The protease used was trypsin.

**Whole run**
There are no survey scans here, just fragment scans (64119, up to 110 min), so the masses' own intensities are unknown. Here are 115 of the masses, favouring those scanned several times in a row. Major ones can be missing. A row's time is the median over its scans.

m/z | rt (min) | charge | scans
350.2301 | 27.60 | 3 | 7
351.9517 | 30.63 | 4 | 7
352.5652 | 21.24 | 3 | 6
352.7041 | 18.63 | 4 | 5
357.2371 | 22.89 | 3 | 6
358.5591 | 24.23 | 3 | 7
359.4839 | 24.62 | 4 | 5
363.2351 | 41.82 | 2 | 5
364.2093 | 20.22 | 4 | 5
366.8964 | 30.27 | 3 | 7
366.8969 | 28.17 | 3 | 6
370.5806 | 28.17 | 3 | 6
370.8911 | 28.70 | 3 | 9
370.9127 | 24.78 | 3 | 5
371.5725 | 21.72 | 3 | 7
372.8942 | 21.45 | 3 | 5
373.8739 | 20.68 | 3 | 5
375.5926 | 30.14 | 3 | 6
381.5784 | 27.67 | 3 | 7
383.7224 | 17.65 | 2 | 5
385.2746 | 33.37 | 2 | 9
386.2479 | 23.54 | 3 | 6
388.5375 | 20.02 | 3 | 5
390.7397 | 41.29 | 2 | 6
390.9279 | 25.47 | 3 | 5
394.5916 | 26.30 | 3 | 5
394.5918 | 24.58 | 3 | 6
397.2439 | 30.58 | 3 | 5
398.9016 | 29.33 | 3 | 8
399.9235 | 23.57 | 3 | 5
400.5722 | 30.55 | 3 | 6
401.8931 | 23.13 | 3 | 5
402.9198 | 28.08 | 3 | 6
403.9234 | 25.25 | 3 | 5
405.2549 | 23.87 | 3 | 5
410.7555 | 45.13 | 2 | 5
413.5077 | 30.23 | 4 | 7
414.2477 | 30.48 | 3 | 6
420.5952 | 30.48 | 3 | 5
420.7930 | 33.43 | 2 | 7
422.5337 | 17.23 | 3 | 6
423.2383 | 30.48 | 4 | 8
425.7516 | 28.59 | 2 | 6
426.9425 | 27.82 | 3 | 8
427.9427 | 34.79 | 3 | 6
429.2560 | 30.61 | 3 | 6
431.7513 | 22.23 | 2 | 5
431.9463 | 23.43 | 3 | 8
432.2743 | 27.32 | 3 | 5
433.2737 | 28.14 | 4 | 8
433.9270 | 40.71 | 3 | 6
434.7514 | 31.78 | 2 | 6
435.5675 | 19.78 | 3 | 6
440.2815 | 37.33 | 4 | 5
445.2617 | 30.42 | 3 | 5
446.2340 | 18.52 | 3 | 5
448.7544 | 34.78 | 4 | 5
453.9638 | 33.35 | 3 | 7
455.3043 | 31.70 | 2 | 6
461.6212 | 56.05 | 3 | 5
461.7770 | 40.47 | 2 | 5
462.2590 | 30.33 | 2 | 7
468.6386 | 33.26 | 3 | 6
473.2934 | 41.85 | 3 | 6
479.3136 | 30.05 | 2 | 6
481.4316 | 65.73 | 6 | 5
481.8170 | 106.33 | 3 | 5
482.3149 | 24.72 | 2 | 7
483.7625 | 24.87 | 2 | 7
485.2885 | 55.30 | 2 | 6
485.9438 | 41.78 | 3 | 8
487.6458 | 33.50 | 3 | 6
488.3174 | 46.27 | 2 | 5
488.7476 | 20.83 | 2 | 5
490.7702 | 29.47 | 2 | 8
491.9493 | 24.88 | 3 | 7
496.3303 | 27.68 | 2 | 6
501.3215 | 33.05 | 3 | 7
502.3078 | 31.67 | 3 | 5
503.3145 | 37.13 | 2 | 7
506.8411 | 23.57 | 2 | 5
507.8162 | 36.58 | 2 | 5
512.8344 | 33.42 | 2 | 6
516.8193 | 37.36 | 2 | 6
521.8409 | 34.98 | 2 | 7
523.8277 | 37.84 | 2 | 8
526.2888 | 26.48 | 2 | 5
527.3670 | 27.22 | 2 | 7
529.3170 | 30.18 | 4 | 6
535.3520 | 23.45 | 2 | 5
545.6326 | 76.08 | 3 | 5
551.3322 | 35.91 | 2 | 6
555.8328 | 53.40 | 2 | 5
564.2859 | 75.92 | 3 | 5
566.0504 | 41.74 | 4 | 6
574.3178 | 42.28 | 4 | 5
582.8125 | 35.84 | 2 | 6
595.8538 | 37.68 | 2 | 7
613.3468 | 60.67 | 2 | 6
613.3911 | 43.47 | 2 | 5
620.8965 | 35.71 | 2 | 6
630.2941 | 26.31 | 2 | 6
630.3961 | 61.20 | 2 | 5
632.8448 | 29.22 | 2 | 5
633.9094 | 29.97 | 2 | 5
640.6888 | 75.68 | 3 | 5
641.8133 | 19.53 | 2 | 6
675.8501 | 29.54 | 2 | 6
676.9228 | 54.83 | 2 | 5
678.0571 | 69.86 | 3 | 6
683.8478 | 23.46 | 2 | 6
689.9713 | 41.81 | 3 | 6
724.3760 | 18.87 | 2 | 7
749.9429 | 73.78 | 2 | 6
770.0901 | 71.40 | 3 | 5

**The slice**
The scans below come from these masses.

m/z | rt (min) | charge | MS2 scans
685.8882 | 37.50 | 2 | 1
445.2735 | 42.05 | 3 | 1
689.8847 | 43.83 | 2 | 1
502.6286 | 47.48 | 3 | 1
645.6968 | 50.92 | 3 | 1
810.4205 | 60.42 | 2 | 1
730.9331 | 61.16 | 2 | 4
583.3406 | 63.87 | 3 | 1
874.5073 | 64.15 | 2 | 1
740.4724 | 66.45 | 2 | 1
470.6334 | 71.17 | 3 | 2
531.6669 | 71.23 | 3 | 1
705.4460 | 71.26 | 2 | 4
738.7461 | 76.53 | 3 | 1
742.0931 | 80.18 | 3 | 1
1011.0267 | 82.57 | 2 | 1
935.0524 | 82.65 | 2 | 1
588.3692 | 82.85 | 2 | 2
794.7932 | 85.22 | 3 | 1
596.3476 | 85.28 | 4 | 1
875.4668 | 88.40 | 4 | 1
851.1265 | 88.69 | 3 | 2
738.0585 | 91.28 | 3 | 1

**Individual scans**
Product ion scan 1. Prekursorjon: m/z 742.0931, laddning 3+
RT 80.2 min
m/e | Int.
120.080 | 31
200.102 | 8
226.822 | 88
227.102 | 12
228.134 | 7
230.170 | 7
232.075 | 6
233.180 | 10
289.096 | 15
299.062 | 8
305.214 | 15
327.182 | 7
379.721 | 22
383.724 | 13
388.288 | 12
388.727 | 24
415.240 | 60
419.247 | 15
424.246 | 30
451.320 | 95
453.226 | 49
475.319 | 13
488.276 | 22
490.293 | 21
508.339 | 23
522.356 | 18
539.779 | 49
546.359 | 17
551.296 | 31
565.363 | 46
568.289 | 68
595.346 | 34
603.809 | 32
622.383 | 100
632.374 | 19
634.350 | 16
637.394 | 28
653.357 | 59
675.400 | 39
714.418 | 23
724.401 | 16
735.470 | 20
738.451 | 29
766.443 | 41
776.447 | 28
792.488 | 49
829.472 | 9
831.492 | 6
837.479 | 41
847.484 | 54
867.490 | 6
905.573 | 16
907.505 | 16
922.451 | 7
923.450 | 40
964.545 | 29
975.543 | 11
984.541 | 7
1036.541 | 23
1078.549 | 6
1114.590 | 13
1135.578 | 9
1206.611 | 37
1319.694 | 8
Sequences that fit:
1. [TMTpro]-GIAETAQCGAILGIGGGK[TMTpro] - high, 99%
Labelled peaks: 451.32 (y1) | 508.34 (y2) | 565.36 (y3) | 622.38 (y4) | 735.47 (y5) | 792.49 (y6) | 905.57 (y7) | 475.32 (b2) | 546.36 (b3) | 675.40 (b4) | 776.45 (b5) | 847.48 (b6) | 975.54 (b7) | 1078.55 (b8) | 1135.58 (b9) | 1206.61 (b10) | 1319.69 (b11) | 829.47 (b6-H2O) | 228.13 (int GIG) | 232.08 (int CGA) | 289.10 (int QCG) | 305.21 (whole tag)

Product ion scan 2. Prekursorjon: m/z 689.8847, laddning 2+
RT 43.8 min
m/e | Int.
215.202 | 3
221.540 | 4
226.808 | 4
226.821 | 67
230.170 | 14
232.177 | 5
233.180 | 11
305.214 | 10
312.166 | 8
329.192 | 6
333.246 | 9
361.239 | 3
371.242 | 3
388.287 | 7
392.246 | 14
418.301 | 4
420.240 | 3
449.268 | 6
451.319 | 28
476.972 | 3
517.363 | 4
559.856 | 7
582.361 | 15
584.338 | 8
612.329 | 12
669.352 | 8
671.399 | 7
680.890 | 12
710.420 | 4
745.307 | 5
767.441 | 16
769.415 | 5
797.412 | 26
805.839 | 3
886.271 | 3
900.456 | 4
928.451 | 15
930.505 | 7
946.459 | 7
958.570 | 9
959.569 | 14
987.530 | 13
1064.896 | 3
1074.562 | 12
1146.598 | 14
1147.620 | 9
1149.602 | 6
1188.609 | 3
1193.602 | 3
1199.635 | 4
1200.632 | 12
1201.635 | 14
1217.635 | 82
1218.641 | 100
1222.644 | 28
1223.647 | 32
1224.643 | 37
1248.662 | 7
Sequences that fit:
1. [TMTpro]-SGYGQMK[TMTpro] - high, 99%
Labelled peaks: 451.32 (y1) | 582.36 (y2) | 710.42 (y3) | 767.44 (y4) | 930.51 (y5) | 987.53 (y6) | 392.25 (b1) | 449.27 (b2) | 612.33 (b3) | 669.35 (b4) | 797.41 (b5) | 928.45 (b6) | 584.34 (a3) | 769.42 (a5) | 900.46 (a6) | 305.21 (whole tag)

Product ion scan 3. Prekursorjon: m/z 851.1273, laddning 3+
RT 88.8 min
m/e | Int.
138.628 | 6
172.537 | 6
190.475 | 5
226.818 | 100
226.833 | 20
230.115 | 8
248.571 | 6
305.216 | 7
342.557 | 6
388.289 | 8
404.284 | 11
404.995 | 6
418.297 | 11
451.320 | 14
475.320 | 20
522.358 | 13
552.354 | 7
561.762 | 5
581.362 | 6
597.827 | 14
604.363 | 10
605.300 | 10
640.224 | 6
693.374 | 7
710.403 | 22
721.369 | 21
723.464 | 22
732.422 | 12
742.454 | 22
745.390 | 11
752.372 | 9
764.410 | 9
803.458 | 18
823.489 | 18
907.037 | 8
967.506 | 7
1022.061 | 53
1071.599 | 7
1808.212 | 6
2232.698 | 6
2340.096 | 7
Sequences that fit: unassigned

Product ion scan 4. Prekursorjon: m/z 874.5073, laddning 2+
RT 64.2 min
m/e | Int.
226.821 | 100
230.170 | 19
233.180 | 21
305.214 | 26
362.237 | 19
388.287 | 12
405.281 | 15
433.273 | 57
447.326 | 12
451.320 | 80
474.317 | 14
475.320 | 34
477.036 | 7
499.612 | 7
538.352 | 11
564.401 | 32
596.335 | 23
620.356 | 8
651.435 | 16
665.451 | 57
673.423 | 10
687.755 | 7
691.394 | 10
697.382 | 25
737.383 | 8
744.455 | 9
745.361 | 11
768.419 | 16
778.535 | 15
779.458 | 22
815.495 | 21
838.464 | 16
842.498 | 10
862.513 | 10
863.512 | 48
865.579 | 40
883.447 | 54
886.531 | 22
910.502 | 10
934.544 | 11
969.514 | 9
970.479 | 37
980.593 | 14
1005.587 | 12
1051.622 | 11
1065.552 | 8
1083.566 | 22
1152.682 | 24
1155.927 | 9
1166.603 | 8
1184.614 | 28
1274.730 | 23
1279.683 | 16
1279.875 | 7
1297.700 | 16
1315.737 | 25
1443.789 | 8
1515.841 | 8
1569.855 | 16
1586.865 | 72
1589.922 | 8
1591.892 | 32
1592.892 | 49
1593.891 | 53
Sequences that fit:
1. [TMTpro]-QYTADSLTLK[TMTpro] - high, 99%
Labelled peaks: 451.32 (y1) | 564.40 (y2) | 665.45 (y3) | 778.54 (y4) | 980.59 (y6) | 1051.62 (y7) | 1152.68 (y8) | 1315.74 (y9) | 433.27 (b1) | 596.34 (b2) | 697.38 (b3) | 768.42 (b4) | 883.45 (b5) | 970.48 (b6) | 1083.57 (b7) | 1184.61 (b8) | 1297.70 (b9) | 1065.55 (b7-H2O) | 1166.60 (b8-H2O) | 1279.68 (b9-H2O) | 405.28 (a1) | 305.21 (whole tag)
Apparently also in the isolation window: [TMTpro]-GLPTAAAPDLSK[TMTpro], charge 2, m/z 875.03; its peaks: 475.32 (b2) | 538.35 (y2) | 651.44 (y3) | 673.42 (b4) | 744.46 (b5) | 815.50 (b6) | 863.51 (y5) | 886.53 (b7) | 1005.59 (y7) | 1274.73 (y10)

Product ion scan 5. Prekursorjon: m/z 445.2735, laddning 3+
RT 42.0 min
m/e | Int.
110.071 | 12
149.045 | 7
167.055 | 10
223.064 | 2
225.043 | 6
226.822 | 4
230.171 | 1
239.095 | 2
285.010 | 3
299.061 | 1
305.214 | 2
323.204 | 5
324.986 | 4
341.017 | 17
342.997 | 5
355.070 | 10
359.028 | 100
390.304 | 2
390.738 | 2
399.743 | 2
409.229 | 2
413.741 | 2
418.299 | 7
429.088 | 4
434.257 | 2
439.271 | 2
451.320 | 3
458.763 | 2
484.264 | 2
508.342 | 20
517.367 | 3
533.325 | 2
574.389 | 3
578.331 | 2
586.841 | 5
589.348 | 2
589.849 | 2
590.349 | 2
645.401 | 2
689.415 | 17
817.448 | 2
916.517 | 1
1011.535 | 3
Sequences that fit:
1. [TMTpro]-LVGDHGK[TMTpro] - high, 99%
Labelled peaks: 451.32 (y1) | 508.34 (y2) | 645.40 (y3) | 323.20 (y3++) | 817.45 (y5) | 409.23 (y5++) | 916.52 (y6) | 458.76 (y6++) | 418.30 (b1) | 517.37 (b2) | 574.39 (b3) | 689.42 (b4) | 413.74 (b5++) | 390.30 (a1) | 439.27 (prec-H2O+++) | 110.07 (immonium H) | 305.21 (whole tag)

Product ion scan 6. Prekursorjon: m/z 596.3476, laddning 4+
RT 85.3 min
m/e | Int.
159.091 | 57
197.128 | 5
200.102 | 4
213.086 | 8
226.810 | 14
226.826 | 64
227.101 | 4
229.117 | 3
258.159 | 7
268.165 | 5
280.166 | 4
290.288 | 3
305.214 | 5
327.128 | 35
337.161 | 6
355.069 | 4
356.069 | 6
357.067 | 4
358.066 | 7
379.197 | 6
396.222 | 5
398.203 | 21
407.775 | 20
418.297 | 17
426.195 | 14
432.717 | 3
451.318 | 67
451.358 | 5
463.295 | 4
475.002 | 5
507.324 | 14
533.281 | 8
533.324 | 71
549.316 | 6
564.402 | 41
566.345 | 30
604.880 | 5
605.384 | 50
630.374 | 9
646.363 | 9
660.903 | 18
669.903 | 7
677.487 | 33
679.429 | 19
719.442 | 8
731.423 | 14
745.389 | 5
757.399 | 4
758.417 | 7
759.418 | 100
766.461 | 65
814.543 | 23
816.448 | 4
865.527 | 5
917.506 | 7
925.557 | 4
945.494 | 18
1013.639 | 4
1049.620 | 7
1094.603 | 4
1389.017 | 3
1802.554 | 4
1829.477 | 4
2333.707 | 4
Sequences that fit:
1. [TMTpro]-IDPEWVEPVAQHLIK[TMTpro] - high, 99%
Labelled peaks: 451.32 (y1) | 564.40 (y2) | 677.49 (y3) | 814.54 (y4) | 407.78 (y4++) | 1013.64 (y6) | 507.32 (y6++) | 605.38 (y8++) | 669.90 (y9++) | 719.44 (y10++) | 418.30 (b1) | 533.32 (b2) | 630.37 (b3) | 759.42 (b4) | 945.49 (b5) | 463.30 (y5-NH3++) | 660.90 (y9-H2O++) | 731.42 (a4) | 917.51 (a5) | 197.13 (int PV) | 200.10 (int AQ) | 213.09 (int DP) | 227.10 (int PE) | 229.12 (int VE) | 268.17 (int PVA) | 337.16 (int AQH) | 396.22 (int PVAQ) | 533.28 (int PVAQH) | 646.36 (int PVAQHL) | 159.09 (immonium W) | 305.21 (whole tag)

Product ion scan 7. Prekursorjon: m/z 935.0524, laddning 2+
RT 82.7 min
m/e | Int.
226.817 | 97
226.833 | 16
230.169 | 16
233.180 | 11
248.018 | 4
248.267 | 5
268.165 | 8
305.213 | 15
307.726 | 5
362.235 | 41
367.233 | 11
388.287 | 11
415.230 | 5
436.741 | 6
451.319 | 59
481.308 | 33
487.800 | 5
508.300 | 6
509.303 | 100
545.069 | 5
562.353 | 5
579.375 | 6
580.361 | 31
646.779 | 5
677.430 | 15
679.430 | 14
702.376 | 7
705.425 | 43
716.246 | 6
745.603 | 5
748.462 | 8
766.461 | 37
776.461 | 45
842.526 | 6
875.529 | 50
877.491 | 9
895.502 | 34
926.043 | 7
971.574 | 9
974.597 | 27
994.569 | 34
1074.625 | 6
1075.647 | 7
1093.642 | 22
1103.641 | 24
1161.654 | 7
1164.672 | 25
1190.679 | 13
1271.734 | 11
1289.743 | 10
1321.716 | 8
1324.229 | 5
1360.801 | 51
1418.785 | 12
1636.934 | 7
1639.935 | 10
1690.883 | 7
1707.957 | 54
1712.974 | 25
Sequences that fit:
1. [TMTpro]-GFPVAVVESVEK[TMTpro] - high, 99%
Labelled peaks: 451.32 (y1) | 580.36 (y2) | 679.43 (y3) | 766.46 (y4) | 895.50 (y5) | 994.57 (y6) | 1093.64 (y7) | 1164.67 (y8) | 1360.80 (y10) | 362.24 (b1) | 509.30 (b2) | 705.43 (b4) | 776.46 (b5) | 875.53 (b6) | 974.60 (b7) | 1103.64 (b8) | 1190.68 (b9) | 1289.74 (b10) | 1418.79 (b11) | 562.35 (y2-H2O) | 877.49 (y5-H2O) | 1271.73 (b10-H2O) | 481.31 (a2) | 677.43 (a4) | 748.46 (a5) | 1075.65 (a8) | 926.04 (prec-H2O++) | 268.17 (int PVA) | 367.23 (int PVAV) | 415.23 (int FPVA) | 305.21 (whole tag)

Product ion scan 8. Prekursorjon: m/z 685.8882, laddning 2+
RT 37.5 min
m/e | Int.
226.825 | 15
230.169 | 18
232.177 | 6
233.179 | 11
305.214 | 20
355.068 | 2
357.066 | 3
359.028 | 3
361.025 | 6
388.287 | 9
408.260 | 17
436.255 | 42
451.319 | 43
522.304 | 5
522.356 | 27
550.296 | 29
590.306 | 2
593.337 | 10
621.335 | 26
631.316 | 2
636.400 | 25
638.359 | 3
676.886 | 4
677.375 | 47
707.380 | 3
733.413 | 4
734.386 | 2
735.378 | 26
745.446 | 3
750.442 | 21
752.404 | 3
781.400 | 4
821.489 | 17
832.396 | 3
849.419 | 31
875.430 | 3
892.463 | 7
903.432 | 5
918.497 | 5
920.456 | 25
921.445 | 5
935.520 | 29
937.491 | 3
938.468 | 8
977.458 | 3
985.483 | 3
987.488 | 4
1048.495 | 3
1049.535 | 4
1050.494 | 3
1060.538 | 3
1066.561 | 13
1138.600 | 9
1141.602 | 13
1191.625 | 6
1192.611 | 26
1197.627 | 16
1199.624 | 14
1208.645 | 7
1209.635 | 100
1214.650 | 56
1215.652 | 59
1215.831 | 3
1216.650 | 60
Sequences that fit:
1. [TMTpro]-MNANNAK[TMTpro] - high, 99%
Labelled peaks: 451.32 (y1) | 522.36 (y2) | 636.40 (y3) | 750.44 (y4) | 935.52 (y6) | 436.26 (b1) | 550.30 (b2) | 621.34 (b3) | 735.38 (b4) | 849.42 (b5) | 920.46 (b6) | 733.41 (y4-NH3) | 918.50 (y6-NH3) | 832.40 (b5-NH3) | 903.43 (b6-NH3) | 408.26 (a1) | 522.30 (a2) | 593.34 (a3) | 707.38 (a4) | 892.46 (a6) | 676.89 (prec-H2O++) | 677.38 (prec-NH3++) | 305.21 (whole tag)

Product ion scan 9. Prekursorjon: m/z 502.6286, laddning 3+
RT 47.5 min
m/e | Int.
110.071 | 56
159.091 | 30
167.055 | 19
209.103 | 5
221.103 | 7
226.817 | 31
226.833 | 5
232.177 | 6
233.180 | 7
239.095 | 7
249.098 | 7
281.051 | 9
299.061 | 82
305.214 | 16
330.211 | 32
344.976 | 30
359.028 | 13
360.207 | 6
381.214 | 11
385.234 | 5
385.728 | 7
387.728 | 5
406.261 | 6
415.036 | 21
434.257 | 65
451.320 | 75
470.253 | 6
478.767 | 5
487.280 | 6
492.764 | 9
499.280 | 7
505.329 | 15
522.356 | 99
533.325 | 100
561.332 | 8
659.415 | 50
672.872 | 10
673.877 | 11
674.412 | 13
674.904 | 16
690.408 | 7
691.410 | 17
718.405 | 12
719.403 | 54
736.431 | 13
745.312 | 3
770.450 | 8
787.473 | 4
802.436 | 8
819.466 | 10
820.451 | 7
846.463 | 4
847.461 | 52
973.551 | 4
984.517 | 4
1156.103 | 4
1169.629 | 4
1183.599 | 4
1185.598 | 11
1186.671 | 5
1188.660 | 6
Sequences that fit:
1. [TMTpro]-EVWQHAK[TMTpro] - high, 99%
Labelled peaks: 451.32 (y1) | 522.36 (y2) | 659.42 (y3) | 330.21 (y3++) | 787.47 (y4) | 973.55 (y5) | 487.28 (y5++) | 434.26 (b1) | 533.33 (b2) | 719.40 (b3) | 847.46 (b4) | 984.52 (b5) | 492.76 (b5++) | 770.45 (y4-NH3) | 385.73 (y4-NH3++) | 478.77 (y5-NH3++) | 406.26 (a1) | 505.33 (a2) | 691.41 (a3) | 819.47 (a4) | 209.10 (int HA) | 110.07 (immonium H) | 159.09 (immonium W) | 305.21 (whole tag)

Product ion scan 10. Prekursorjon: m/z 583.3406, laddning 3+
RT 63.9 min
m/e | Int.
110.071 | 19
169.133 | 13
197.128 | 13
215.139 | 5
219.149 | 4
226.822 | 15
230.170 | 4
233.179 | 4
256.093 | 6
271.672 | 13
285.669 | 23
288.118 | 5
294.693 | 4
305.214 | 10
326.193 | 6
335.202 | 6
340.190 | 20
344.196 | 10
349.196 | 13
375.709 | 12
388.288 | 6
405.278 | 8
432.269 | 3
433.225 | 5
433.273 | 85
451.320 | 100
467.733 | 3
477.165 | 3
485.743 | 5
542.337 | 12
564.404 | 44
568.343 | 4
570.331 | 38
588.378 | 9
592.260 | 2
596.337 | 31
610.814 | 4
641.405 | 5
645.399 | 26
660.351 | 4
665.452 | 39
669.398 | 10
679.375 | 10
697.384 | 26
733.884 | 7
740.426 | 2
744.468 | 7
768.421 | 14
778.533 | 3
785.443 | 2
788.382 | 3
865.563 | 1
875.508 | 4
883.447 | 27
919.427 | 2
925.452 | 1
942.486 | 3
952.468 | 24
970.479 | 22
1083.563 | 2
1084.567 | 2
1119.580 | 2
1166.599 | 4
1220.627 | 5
Same neutral mass as scan 4, in a different charge state and at about the same time. Recurring here: that scan's b4, b5, b6, b7, y1, y2, y3 and y4.
Sequences that fit:
1. [TMTpro]-QYTADSLTLK[TMTpro] - high, 99%
Labelled peaks: 451.32 (y1) | 564.40 (y2) | 665.45 (y3) | 778.53 (y4) | 865.56 (y5) | 433.27 (b1) | 596.34 (b2) | 697.38 (b3) | 768.42 (b4) | 883.45 (b5) | 970.48 (b6) | 1083.56 (b7) | 679.38 (b3-H2O) | 952.47 (b6-H2O) | 1166.60 (b8-H2O) | 405.28 (a1) | 568.34 (a2) | 740.43 (a4) | 942.49 (a6) | 197.13 (int LT-H2O) | 215.14 (int LT) | 288.12 (int TAD) | 305.21 (whole tag) | 1084.57 (b7 M+1)
Apparently also in the isolation window: [TMTpro]-QHVPVFVTDEMVGHK[TMTpro], charge 4, m/z 583.57; its peaks: 570.33 (b2) | 588.38 (y2) | 645.40 (y3) | 669.40 (b3) | 744.47 (y4) | 875.51 (y5) | 1119.58 (y7) | 1220.63 (y8)

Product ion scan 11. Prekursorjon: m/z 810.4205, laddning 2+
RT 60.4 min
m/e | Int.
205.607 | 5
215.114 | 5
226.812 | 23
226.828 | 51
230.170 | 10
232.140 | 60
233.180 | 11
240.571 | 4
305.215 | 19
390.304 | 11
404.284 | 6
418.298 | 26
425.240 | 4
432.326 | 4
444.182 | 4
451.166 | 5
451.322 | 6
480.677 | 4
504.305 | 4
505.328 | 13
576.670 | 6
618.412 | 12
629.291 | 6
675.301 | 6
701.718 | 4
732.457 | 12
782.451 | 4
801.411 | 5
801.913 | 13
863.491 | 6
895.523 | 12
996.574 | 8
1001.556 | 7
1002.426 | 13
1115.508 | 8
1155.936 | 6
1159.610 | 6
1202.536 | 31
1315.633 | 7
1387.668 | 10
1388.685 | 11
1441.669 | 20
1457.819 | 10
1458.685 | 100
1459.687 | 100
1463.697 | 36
Sequences that fit:
1. [TMTpro]-LSINYTYNDGR - low, 50%
2. [TMTpro]-LSLNYTYNDGR - low, 50%
The I/L forms fit the peaks equally well.
Labelled peaks, assuming the first: 232.14 (y2) | 1002.43 (y8) | 1115.51 (y9) | 1202.54 (y10) | 418.30 (b1) | 505.33 (b2) | 618.41 (b3) | 732.46 (b4) | 895.52 (b5) | 996.57 (b6) | 1388.69 (b9) | 215.11 (y2-NH3) | 444.18 (y4-NH3) | 390.30 (a1) | 801.41 (prec-H2O++) | 801.91 (prec-NH3++) | 305.22 (whole tag)

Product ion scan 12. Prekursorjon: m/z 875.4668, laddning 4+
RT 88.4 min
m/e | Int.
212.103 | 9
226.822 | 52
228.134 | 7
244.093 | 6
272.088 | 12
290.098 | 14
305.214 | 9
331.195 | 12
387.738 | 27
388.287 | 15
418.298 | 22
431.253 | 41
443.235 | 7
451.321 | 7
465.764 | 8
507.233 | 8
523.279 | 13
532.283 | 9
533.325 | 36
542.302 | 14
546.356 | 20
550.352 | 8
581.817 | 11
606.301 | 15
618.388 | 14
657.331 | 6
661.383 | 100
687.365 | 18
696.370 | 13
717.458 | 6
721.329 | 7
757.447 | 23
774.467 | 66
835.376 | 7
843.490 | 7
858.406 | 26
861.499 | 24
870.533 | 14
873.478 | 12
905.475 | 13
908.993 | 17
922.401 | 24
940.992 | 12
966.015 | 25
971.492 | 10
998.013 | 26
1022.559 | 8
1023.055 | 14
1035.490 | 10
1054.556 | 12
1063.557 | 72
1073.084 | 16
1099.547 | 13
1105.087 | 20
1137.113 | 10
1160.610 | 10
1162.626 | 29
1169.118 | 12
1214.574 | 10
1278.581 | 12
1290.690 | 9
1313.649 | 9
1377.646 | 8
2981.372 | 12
Sequences that fit:
1. [TMTpro]-IDQLSSDVQTLNAK[TMTpro]VDQLSNDVNAM[Oxidation]R - high, 99%
Labelled peaks: 507.23 (y4) | 606.30 (y5) | 721.33 (y6) | 835.38 (y7) | 922.40 (y8) | 1035.49 (y9) | 1278.58 (y11) | 1377.65 (y12) | 905.48 (y13++) | 940.99 (y14++) | 998.01 (y15++) | 1054.56 (y16++) | 1105.09 (y17++) | 1169.12 (y18++) | 418.30 (b1) | 533.33 (b2) | 661.38 (b3) | 774.47 (b4) | 861.50 (b5) | 1063.56 (b7) | 1162.63 (b8) | 1290.69 (b9) | 443.24 (y4-CH4SO) | 542.30 (y5-CH4SO) | 657.33 (y6-CH4SO) | 858.41 (y8-CH4SO) | 971.49 (y9-CH4SO) | 1099.55 (y10-CH4SO) | 1214.57 (y11-CH4SO) | 1313.65 (y12-CH4SO) | 873.48 (y13-CH4SO++) | 908.99 (y14-CH4SO++) | 966.02 (y15-CH4SO++) | 1022.56 (y16-CH4SO++) | 1073.08 (y17-CH4SO++) | 1137.11 (y18-CH4SO++) | 757.45 (b4-NH3) | 843.49 (b5-H2O) | 228.13 (int VQ) | 244.09 (int DQ) | 272.09 (int SSD-H2O) | 290.10 (int SSD) | 618.39 (int NAK[TMTpro]) | 717.46 (int NAK[TMTpro]V) | 305.21 (whole tag) | 1023.06 (y16-CH4SO++ M+1)

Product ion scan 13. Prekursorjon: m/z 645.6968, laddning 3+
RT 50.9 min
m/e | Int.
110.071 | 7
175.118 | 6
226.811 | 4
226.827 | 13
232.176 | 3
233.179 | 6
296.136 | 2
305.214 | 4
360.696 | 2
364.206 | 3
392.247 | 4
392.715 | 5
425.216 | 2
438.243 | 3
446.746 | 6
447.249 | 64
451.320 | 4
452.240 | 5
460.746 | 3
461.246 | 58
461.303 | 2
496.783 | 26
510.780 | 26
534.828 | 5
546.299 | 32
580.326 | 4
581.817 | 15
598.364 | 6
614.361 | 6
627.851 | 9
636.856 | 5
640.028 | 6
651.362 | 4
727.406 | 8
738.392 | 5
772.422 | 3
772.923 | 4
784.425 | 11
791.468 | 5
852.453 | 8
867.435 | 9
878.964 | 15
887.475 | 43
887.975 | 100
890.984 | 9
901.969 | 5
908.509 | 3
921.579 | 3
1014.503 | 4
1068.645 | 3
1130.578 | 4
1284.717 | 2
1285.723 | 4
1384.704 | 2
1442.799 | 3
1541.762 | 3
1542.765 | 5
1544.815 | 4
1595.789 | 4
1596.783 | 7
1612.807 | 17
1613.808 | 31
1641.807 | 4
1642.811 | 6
Sequences that fit:
1. [TMTpro]-STSASEFISNK[TMTpro]R - fairly high, 90%
Labelled peaks: 175.12 (y1) | 921.58 (y5) | 1068.65 (y6) | 534.83 (y6++) | 1284.72 (y8) | 1442.80 (y10) | 772.42 (y11++) | 392.25 (b1) | 580.33 (b3) | 651.36 (b4) | 738.39 (b5) | 867.44 (b6) | 1014.50 (b7) | 791.47 (y4-NH3) | 640.03 (prec-NH3+++) | 305.21 (whole tag) | 772.92 (y11++ M+1)

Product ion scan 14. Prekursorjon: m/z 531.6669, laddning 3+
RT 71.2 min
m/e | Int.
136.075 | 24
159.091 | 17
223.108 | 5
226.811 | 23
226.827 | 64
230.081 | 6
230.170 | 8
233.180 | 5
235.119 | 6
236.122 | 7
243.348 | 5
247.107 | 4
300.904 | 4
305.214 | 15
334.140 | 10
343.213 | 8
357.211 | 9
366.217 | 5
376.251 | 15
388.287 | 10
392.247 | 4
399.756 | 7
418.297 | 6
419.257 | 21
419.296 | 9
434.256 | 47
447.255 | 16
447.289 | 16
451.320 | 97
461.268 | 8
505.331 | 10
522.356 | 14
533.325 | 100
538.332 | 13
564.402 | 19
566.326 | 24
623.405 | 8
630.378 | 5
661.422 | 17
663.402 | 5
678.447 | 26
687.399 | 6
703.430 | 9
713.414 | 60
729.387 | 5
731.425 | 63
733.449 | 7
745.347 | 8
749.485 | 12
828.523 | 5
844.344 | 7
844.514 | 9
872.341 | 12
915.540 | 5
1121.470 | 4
Sequences that fit:
1. [TMTpro]-EVPTIANLK[TMTpro] - high, 99%
Labelled peaks: 451.32 (y1) | 564.40 (y2) | 678.45 (y3) | 749.49 (y4) | 434.26 (b1) | 533.33 (b2) | 630.38 (b3) | 731.43 (b4) | 844.51 (b5) | 915.54 (b6) | 661.42 (y3-NH3) | 713.41 (b4-H2O) | 505.33 (a2) | 703.43 (a4) | 305.21 (whole tag)

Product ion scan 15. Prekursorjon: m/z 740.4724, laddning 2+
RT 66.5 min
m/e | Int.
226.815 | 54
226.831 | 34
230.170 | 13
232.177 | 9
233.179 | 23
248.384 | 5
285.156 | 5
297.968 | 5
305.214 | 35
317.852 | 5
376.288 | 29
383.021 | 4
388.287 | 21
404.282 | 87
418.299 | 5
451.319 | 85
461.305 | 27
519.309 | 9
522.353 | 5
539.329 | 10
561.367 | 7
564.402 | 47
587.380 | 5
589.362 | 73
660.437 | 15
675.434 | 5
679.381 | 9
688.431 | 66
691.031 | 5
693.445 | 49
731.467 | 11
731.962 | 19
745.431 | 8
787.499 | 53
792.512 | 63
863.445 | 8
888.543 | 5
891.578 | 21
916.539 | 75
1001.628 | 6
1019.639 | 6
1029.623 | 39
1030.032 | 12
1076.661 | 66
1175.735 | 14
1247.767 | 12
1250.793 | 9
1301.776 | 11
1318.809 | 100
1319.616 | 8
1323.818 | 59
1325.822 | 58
Sequences that fit:
1. [TMTpro]-VGQVVELK[TMTpro] - high, 99%
Labelled peaks: 451.32 (y1) | 564.40 (y2) | 693.45 (y3) | 792.51 (y4) | 891.58 (y5) | 1019.64 (y6) | 1076.66 (y7) | 404.28 (b1) | 461.31 (b2) | 589.36 (b3) | 688.43 (b4) | 787.50 (b5) | 916.54 (b6) | 1029.62 (b7) | 675.43 (y3-H2O) | 1001.63 (y6-H2O) | 376.29 (a1) | 561.37 (a3) | 660.44 (a4) | 888.54 (a6) | 731.47 (prec-H2O++) | 731.96 (prec-NH3++) | 285.16 (int GQV) | 305.21 (whole tag)

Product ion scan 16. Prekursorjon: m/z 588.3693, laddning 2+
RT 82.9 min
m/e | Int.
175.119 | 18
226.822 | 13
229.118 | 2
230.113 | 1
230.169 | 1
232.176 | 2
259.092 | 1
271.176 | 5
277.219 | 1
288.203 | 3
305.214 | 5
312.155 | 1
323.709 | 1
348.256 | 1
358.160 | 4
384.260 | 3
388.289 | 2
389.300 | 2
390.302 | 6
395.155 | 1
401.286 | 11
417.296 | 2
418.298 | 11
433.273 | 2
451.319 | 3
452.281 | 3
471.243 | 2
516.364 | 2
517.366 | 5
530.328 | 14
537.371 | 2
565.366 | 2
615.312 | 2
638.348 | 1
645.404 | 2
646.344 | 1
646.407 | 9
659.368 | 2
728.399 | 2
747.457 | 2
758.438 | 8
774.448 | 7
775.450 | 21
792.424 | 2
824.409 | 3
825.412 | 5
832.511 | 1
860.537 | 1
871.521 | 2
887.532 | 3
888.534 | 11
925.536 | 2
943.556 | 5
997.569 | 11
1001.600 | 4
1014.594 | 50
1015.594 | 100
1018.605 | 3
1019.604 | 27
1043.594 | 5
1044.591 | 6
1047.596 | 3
Sequences that fit:
1. [TMTpro]-IVEELLR - high, 99%
Labelled peaks: 175.12 (y1) | 288.20 (y2) | 401.29 (y3) | 530.33 (y4) | 659.37 (y5) | 758.44 (y6) | 418.30 (b1) | 517.37 (b2) | 646.41 (b3) | 775.45 (b4) | 888.53 (b5) | 271.18 (y2-NH3) | 384.26 (y3-NH3) | 390.30 (a1) | 747.46 (a4) | 860.54 (a5) | 358.16 (int VEE) | 471.24 (int VEEL) | 305.21 (whole tag)

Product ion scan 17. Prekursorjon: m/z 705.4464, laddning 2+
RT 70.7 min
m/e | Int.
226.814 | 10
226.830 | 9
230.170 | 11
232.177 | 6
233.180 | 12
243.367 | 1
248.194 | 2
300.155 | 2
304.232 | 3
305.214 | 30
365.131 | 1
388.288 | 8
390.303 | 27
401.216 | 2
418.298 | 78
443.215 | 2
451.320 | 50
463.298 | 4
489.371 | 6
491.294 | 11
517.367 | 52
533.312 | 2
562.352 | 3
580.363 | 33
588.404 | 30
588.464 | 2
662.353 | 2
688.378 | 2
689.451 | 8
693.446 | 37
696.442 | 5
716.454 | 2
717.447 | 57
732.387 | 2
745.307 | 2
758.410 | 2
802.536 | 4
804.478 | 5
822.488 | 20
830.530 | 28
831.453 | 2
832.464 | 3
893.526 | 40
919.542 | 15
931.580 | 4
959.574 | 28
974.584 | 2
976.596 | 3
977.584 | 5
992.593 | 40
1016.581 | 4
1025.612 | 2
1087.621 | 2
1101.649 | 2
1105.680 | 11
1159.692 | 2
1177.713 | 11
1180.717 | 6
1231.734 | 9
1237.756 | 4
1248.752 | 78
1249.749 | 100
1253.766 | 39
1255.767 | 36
Sequences that fit:
1. [TMTpro]-LVAELEK[TMTpro] - high, 99%
Labelled peaks: 451.32 (y1) | 580.36 (y2) | 693.45 (y3) | 822.49 (y4) | 893.53 (y5) | 992.59 (y6) | 418.30 (b1) | 517.37 (b2) | 588.40 (b3) | 717.45 (b4) | 830.53 (b5) | 959.57 (b6) | 562.35 (y2-H2O) | 804.48 (y4-H2O) | 974.58 (y6-H2O) | 390.30 (a1) | 489.37 (a2) | 689.45 (a4) | 802.54 (a5) | 931.58 (a6) | 696.44 (prec-H2O++) | 300.16 (int VAE) | 443.22 (int AELE) | 305.21 (whole tag)

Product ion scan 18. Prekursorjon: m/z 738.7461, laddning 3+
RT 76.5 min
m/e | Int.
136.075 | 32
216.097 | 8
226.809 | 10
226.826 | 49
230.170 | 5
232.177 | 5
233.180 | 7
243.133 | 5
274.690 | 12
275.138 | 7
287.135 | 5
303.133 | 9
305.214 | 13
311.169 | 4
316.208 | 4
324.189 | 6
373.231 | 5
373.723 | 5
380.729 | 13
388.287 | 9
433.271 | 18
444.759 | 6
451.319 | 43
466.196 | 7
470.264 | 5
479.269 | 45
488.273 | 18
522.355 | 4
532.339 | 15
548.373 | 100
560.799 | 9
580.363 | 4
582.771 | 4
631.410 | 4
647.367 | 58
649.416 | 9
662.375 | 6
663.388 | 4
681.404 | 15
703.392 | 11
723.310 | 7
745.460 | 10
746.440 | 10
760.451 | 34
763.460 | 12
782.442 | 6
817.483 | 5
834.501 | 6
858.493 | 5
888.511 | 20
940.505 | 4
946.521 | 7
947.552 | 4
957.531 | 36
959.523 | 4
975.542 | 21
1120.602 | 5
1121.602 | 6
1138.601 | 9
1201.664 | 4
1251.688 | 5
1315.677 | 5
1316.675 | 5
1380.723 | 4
Sequences that fit:
1. [TMTpro]-QVDLQSYLEANTPK[TMTpro] - high, 99%
Labelled peaks: 451.32 (y1) | 548.37 (y2) | 274.69 (y2++) | 649.42 (y3) | 763.46 (y4) | 834.50 (y5) | 433.27 (b1) | 532.34 (b2) | 647.37 (b3) | 760.45 (b4) | 888.51 (b5) | 975.54 (b6) | 1138.60 (b7) | 1251.69 (b8) | 1380.72 (b9) | 631.41 (y3-H2O) | 316.21 (y3-H2O++) | 745.46 (y4-H2O) | 746.44 (y4-NH3) | 373.23 (y4-H2O++) | 373.72 (y4-NH3++) | 817.48 (y5-NH3) | 946.52 (y6-NH3) | 957.53 (b6-H2O) | 1120.60 (b7-H2O) | 947.55 (a6) | 216.10 (int QS) | 243.13 (int LE) | 287.14 (int ANT) | 136.08 (immonium Y) | 305.21 (whole tag) | 1121.60 (b7-H2O M+1)

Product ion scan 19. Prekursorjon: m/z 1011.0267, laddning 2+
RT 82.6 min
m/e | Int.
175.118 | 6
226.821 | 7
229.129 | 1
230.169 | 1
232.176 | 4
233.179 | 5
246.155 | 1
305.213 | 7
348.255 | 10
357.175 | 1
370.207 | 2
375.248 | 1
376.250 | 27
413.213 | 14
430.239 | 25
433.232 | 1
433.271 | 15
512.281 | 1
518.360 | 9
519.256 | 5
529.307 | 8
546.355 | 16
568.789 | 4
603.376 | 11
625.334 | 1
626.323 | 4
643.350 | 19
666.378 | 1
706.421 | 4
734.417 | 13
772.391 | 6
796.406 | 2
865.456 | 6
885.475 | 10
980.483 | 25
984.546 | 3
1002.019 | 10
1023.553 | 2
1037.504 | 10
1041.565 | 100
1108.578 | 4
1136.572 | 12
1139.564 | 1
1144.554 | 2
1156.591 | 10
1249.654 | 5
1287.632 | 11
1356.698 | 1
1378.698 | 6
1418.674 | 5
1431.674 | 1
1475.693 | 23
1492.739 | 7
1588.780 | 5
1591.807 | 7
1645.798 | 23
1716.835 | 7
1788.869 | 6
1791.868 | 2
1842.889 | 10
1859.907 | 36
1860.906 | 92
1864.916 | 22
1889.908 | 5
Sequences that fit:
1. [TMTpro]-AGLGMMDGVLENVPSAR - high, 99%
Labelled peaks: 175.12 (y1) | 246.16 (y2) | 430.24 (y4) | 529.31 (y5) | 643.35 (y6) | 772.39 (y7) | 885.48 (y8) | 984.55 (y9) | 1041.57 (y10) | 1156.59 (y11) | 1287.63 (y12) | 1418.67 (y13) | 1475.69 (y14) | 1588.78 (y15) | 1645.80 (y16) | 376.25 (b1) | 433.27 (b2) | 546.36 (b3) | 603.38 (b4) | 734.42 (b5) | 865.46 (b6) | 980.48 (b7) | 1037.50 (b8) | 1136.57 (b9) | 1249.65 (b10) | 1378.70 (b11) | 1492.74 (b12) | 1591.81 (b13) | 229.13 (y2-NH3) | 413.21 (y4-NH3) | 512.28 (y5-NH3) | 625.33 (y6-H2O) | 626.32 (y6-NH3) | 1023.55 (y10-H2O) | 1139.56 (y11-NH3) | 348.26 (a1) | 518.36 (a3) | 706.42 (a5) | 1108.58 (a9) | 1002.02 (prec-H2O++) | 357.18 (int LEN) | 305.21 (whole tag)

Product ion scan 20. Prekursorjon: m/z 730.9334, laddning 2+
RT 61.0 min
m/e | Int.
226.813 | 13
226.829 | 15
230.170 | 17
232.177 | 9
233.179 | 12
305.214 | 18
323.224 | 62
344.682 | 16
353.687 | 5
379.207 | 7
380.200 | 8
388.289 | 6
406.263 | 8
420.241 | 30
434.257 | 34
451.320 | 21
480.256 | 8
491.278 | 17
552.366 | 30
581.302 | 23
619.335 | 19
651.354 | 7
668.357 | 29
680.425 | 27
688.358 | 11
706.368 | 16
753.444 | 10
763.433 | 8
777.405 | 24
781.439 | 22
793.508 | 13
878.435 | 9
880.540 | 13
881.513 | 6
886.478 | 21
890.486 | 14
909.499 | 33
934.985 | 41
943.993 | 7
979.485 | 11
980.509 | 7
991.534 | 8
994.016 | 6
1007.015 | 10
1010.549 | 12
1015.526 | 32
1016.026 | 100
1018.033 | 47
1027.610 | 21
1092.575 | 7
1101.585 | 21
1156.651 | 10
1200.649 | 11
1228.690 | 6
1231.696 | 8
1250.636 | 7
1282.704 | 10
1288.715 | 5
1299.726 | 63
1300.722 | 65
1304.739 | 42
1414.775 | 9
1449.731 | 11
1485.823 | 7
Sequences that fit:
1. [TMTpro]-EFSLQTK[TMTpro] - high, 99%
Labelled peaks: 451.32 (y1) | 552.37 (y2) | 680.43 (y3) | 793.51 (y4) | 880.54 (y5) | 1027.61 (y6) | 434.26 (b1) | 668.36 (b3) | 781.44 (b4) | 909.50 (b5) | 1010.55 (b6) | 763.43 (b4-H2O) | 406.26 (a1) | 753.44 (a4) | 305.21 (whole tag)

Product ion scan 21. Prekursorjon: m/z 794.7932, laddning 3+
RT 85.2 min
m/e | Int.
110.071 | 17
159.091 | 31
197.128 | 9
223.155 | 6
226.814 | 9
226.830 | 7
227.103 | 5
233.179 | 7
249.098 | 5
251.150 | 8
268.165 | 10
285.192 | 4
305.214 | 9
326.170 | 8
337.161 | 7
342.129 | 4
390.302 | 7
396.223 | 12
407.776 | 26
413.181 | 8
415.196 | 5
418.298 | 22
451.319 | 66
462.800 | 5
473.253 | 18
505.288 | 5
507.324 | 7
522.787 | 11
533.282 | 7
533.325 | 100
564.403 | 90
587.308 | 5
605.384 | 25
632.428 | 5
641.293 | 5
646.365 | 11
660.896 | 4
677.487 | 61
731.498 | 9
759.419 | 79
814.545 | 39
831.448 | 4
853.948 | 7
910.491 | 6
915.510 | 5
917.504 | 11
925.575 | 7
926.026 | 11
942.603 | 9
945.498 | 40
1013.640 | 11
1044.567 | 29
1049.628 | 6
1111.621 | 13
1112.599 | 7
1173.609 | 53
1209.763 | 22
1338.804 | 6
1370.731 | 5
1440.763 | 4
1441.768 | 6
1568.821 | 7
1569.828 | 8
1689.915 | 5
The same neutral mass as scan 6, at another charge and at about the same time. The peaks in common include that scan's y1, y2, y3, y4, y4++, y6, y6++ and y8++.
Sequences that fit:
1. [TMTpro]-IDPEWVEPVAQHLIK[TMTpro] - high, 99%
Labelled peaks: 451.32 (y1) | 564.40 (y2) | 677.49 (y3) | 814.55 (y4) | 407.78 (y4++) | 942.60 (y5) | 1013.64 (y6) | 507.32 (y6++) | 1209.76 (y8) | 605.38 (y8++) | 1338.80 (y9) | 418.30 (b1) | 533.33 (b2) | 759.42 (b4) | 945.50 (b5) | 1044.57 (b6) | 1173.61 (b7) | 1440.76 (b10) | 1568.82 (b11) | 925.58 (y5-NH3) | 660.90 (y9-H2O++) | 390.30 (a1) | 917.50 (a5) | 197.13 (int PV) | 223.16 (int HL-CO) | 227.10 (int PE) | 251.15 (int HL) | 268.17 (int PVA) | 326.17 (int VEP) | 337.16 (int AQH) | 342.13 (int DPE) | 396.22 (int PVAQ) | 413.18 (int PEW) | 415.20 (int EWV) | 533.28 (int PVAQH) | 641.29 (int PEWVE) | 646.37 (int PVAQHL) | 110.07 (immonium H) | 159.09 (immonium W) | 305.21 (whole tag) | 1441.77 (b10 M+1) | 1569.83 (b11 M+1)

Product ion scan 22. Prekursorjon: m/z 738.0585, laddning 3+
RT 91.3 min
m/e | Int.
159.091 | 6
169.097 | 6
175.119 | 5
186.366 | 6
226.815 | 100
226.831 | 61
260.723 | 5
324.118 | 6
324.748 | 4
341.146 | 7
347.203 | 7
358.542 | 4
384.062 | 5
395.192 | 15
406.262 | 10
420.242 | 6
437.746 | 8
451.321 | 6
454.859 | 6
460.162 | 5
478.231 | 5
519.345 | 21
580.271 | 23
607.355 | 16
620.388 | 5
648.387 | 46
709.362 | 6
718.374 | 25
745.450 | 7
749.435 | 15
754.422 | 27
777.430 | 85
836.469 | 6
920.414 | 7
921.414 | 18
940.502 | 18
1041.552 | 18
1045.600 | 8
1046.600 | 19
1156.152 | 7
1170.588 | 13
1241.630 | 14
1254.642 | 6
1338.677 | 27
Sequences that fit:
1. [TMTpro]-TLEEPPAETWFFLATR - high, 99%
Labelled peaks: 175.12 (y1) | 347.20 (y3) | 607.36 (y5) | 754.42 (y6) | 940.50 (y7) | 1041.55 (y8) | 1170.59 (y9) | 1241.63 (y10) | 1338.68 (y11) | 718.37 (y12++) | 406.26 (b1) | 519.35 (b2) | 648.39 (b3) | 777.43 (b4) | 709.36 (y12-H2O++) | 1254.64 (b9-H2O) | 620.39 (a3) | 749.44 (a4) | 169.10 (int PA) | 395.19 (int EPPA) | 159.09 (immonium W)

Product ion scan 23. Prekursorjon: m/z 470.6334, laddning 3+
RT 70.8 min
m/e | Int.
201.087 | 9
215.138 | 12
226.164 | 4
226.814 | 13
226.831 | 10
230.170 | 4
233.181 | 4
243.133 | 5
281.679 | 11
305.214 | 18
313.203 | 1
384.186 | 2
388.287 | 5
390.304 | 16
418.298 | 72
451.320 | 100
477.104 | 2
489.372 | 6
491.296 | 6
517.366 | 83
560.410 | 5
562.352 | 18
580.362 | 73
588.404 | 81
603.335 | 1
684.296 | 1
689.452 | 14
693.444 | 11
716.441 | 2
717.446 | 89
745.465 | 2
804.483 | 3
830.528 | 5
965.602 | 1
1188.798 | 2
Same neutral mass as scan 17, in a different charge state and at about the same time. Recurring here: that scan's b1, b2, b3, b4, b5, y1, y2 and y3.
Sequences that fit:
1. [TMTpro]-LVAELEK[TMTpro] - high, 98%
Labelled peaks: 451.32 (y1) | 226.16 (y1++) | 580.36 (y2) | 693.44 (y3) | 418.30 (b1) | 517.37 (b2) | 588.40 (b3) | 717.45 (b4) | 830.53 (b5) | 562.35 (y2-H2O) | 281.68 (y2-H2O++) | 804.48 (y4-H2O) | 390.30 (a1) | 489.37 (a2) | 560.41 (a3) | 689.45 (a4) | 201.09 (int AE) | 215.14 (int EL-CO) | 243.13 (int EL) | 305.21 (whole tag)

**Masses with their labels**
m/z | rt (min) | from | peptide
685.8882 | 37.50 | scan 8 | [TMTpro]-MNANNAK[TMTpro]
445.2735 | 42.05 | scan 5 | [TMTpro]-LVGDHGK[TMTpro]
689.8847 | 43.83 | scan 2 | [TMTpro]-SGYGQMK[TMTpro]
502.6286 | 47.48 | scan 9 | [TMTpro]-EVWQHAK[TMTpro]
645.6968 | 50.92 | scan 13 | [TMTpro]-STSASEFISNK[TMTpro]R
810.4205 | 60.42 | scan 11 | [TMTpro]-LSINYTYNDGR (I or L uncertain)
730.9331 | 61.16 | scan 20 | [TMTpro]-EFSLQTK[TMTpro]
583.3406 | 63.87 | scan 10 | [TMTpro]-QYTADSLTLK[TMTpro]
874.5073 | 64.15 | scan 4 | [TMTpro]-QYTADSLTLK[TMTpro]
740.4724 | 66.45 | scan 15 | [TMTpro]-VGQVVELK[TMTpro]
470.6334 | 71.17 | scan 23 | [TMTpro]-LVAELEK[TMTpro]
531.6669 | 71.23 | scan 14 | [TMTpro]-EVPTIANLK[TMTpro]
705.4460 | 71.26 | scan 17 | [TMTpro]-LVAELEK[TMTpro]
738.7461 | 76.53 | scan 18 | [TMTpro]-QVDLQSYLEANTPK[TMTpro]
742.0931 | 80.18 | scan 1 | [TMTpro]-GIAETAQCGAILGIGGGK[TMTpro]
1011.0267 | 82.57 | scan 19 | [TMTpro]-AGLGMMDGVLENVPSAR
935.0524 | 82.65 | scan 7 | [TMTpro]-GFPVAVVESVEK[TMTpro]
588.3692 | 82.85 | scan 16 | [TMTpro]-IVEELLR
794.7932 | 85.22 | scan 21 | [TMTpro]-IDPEWVEPVAQHLIK[TMTpro]
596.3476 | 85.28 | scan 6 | [TMTpro]-IDPEWVEPVAQHLIK[TMTpro]
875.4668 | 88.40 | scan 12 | [TMTpro]-IDQLSSDVQTLNAK[TMTpro]VDQLSNDVNAM[Oxidation]R
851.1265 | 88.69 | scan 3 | unknown
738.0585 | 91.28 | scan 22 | [TMTpro]-TLEEPPAETWFFLATR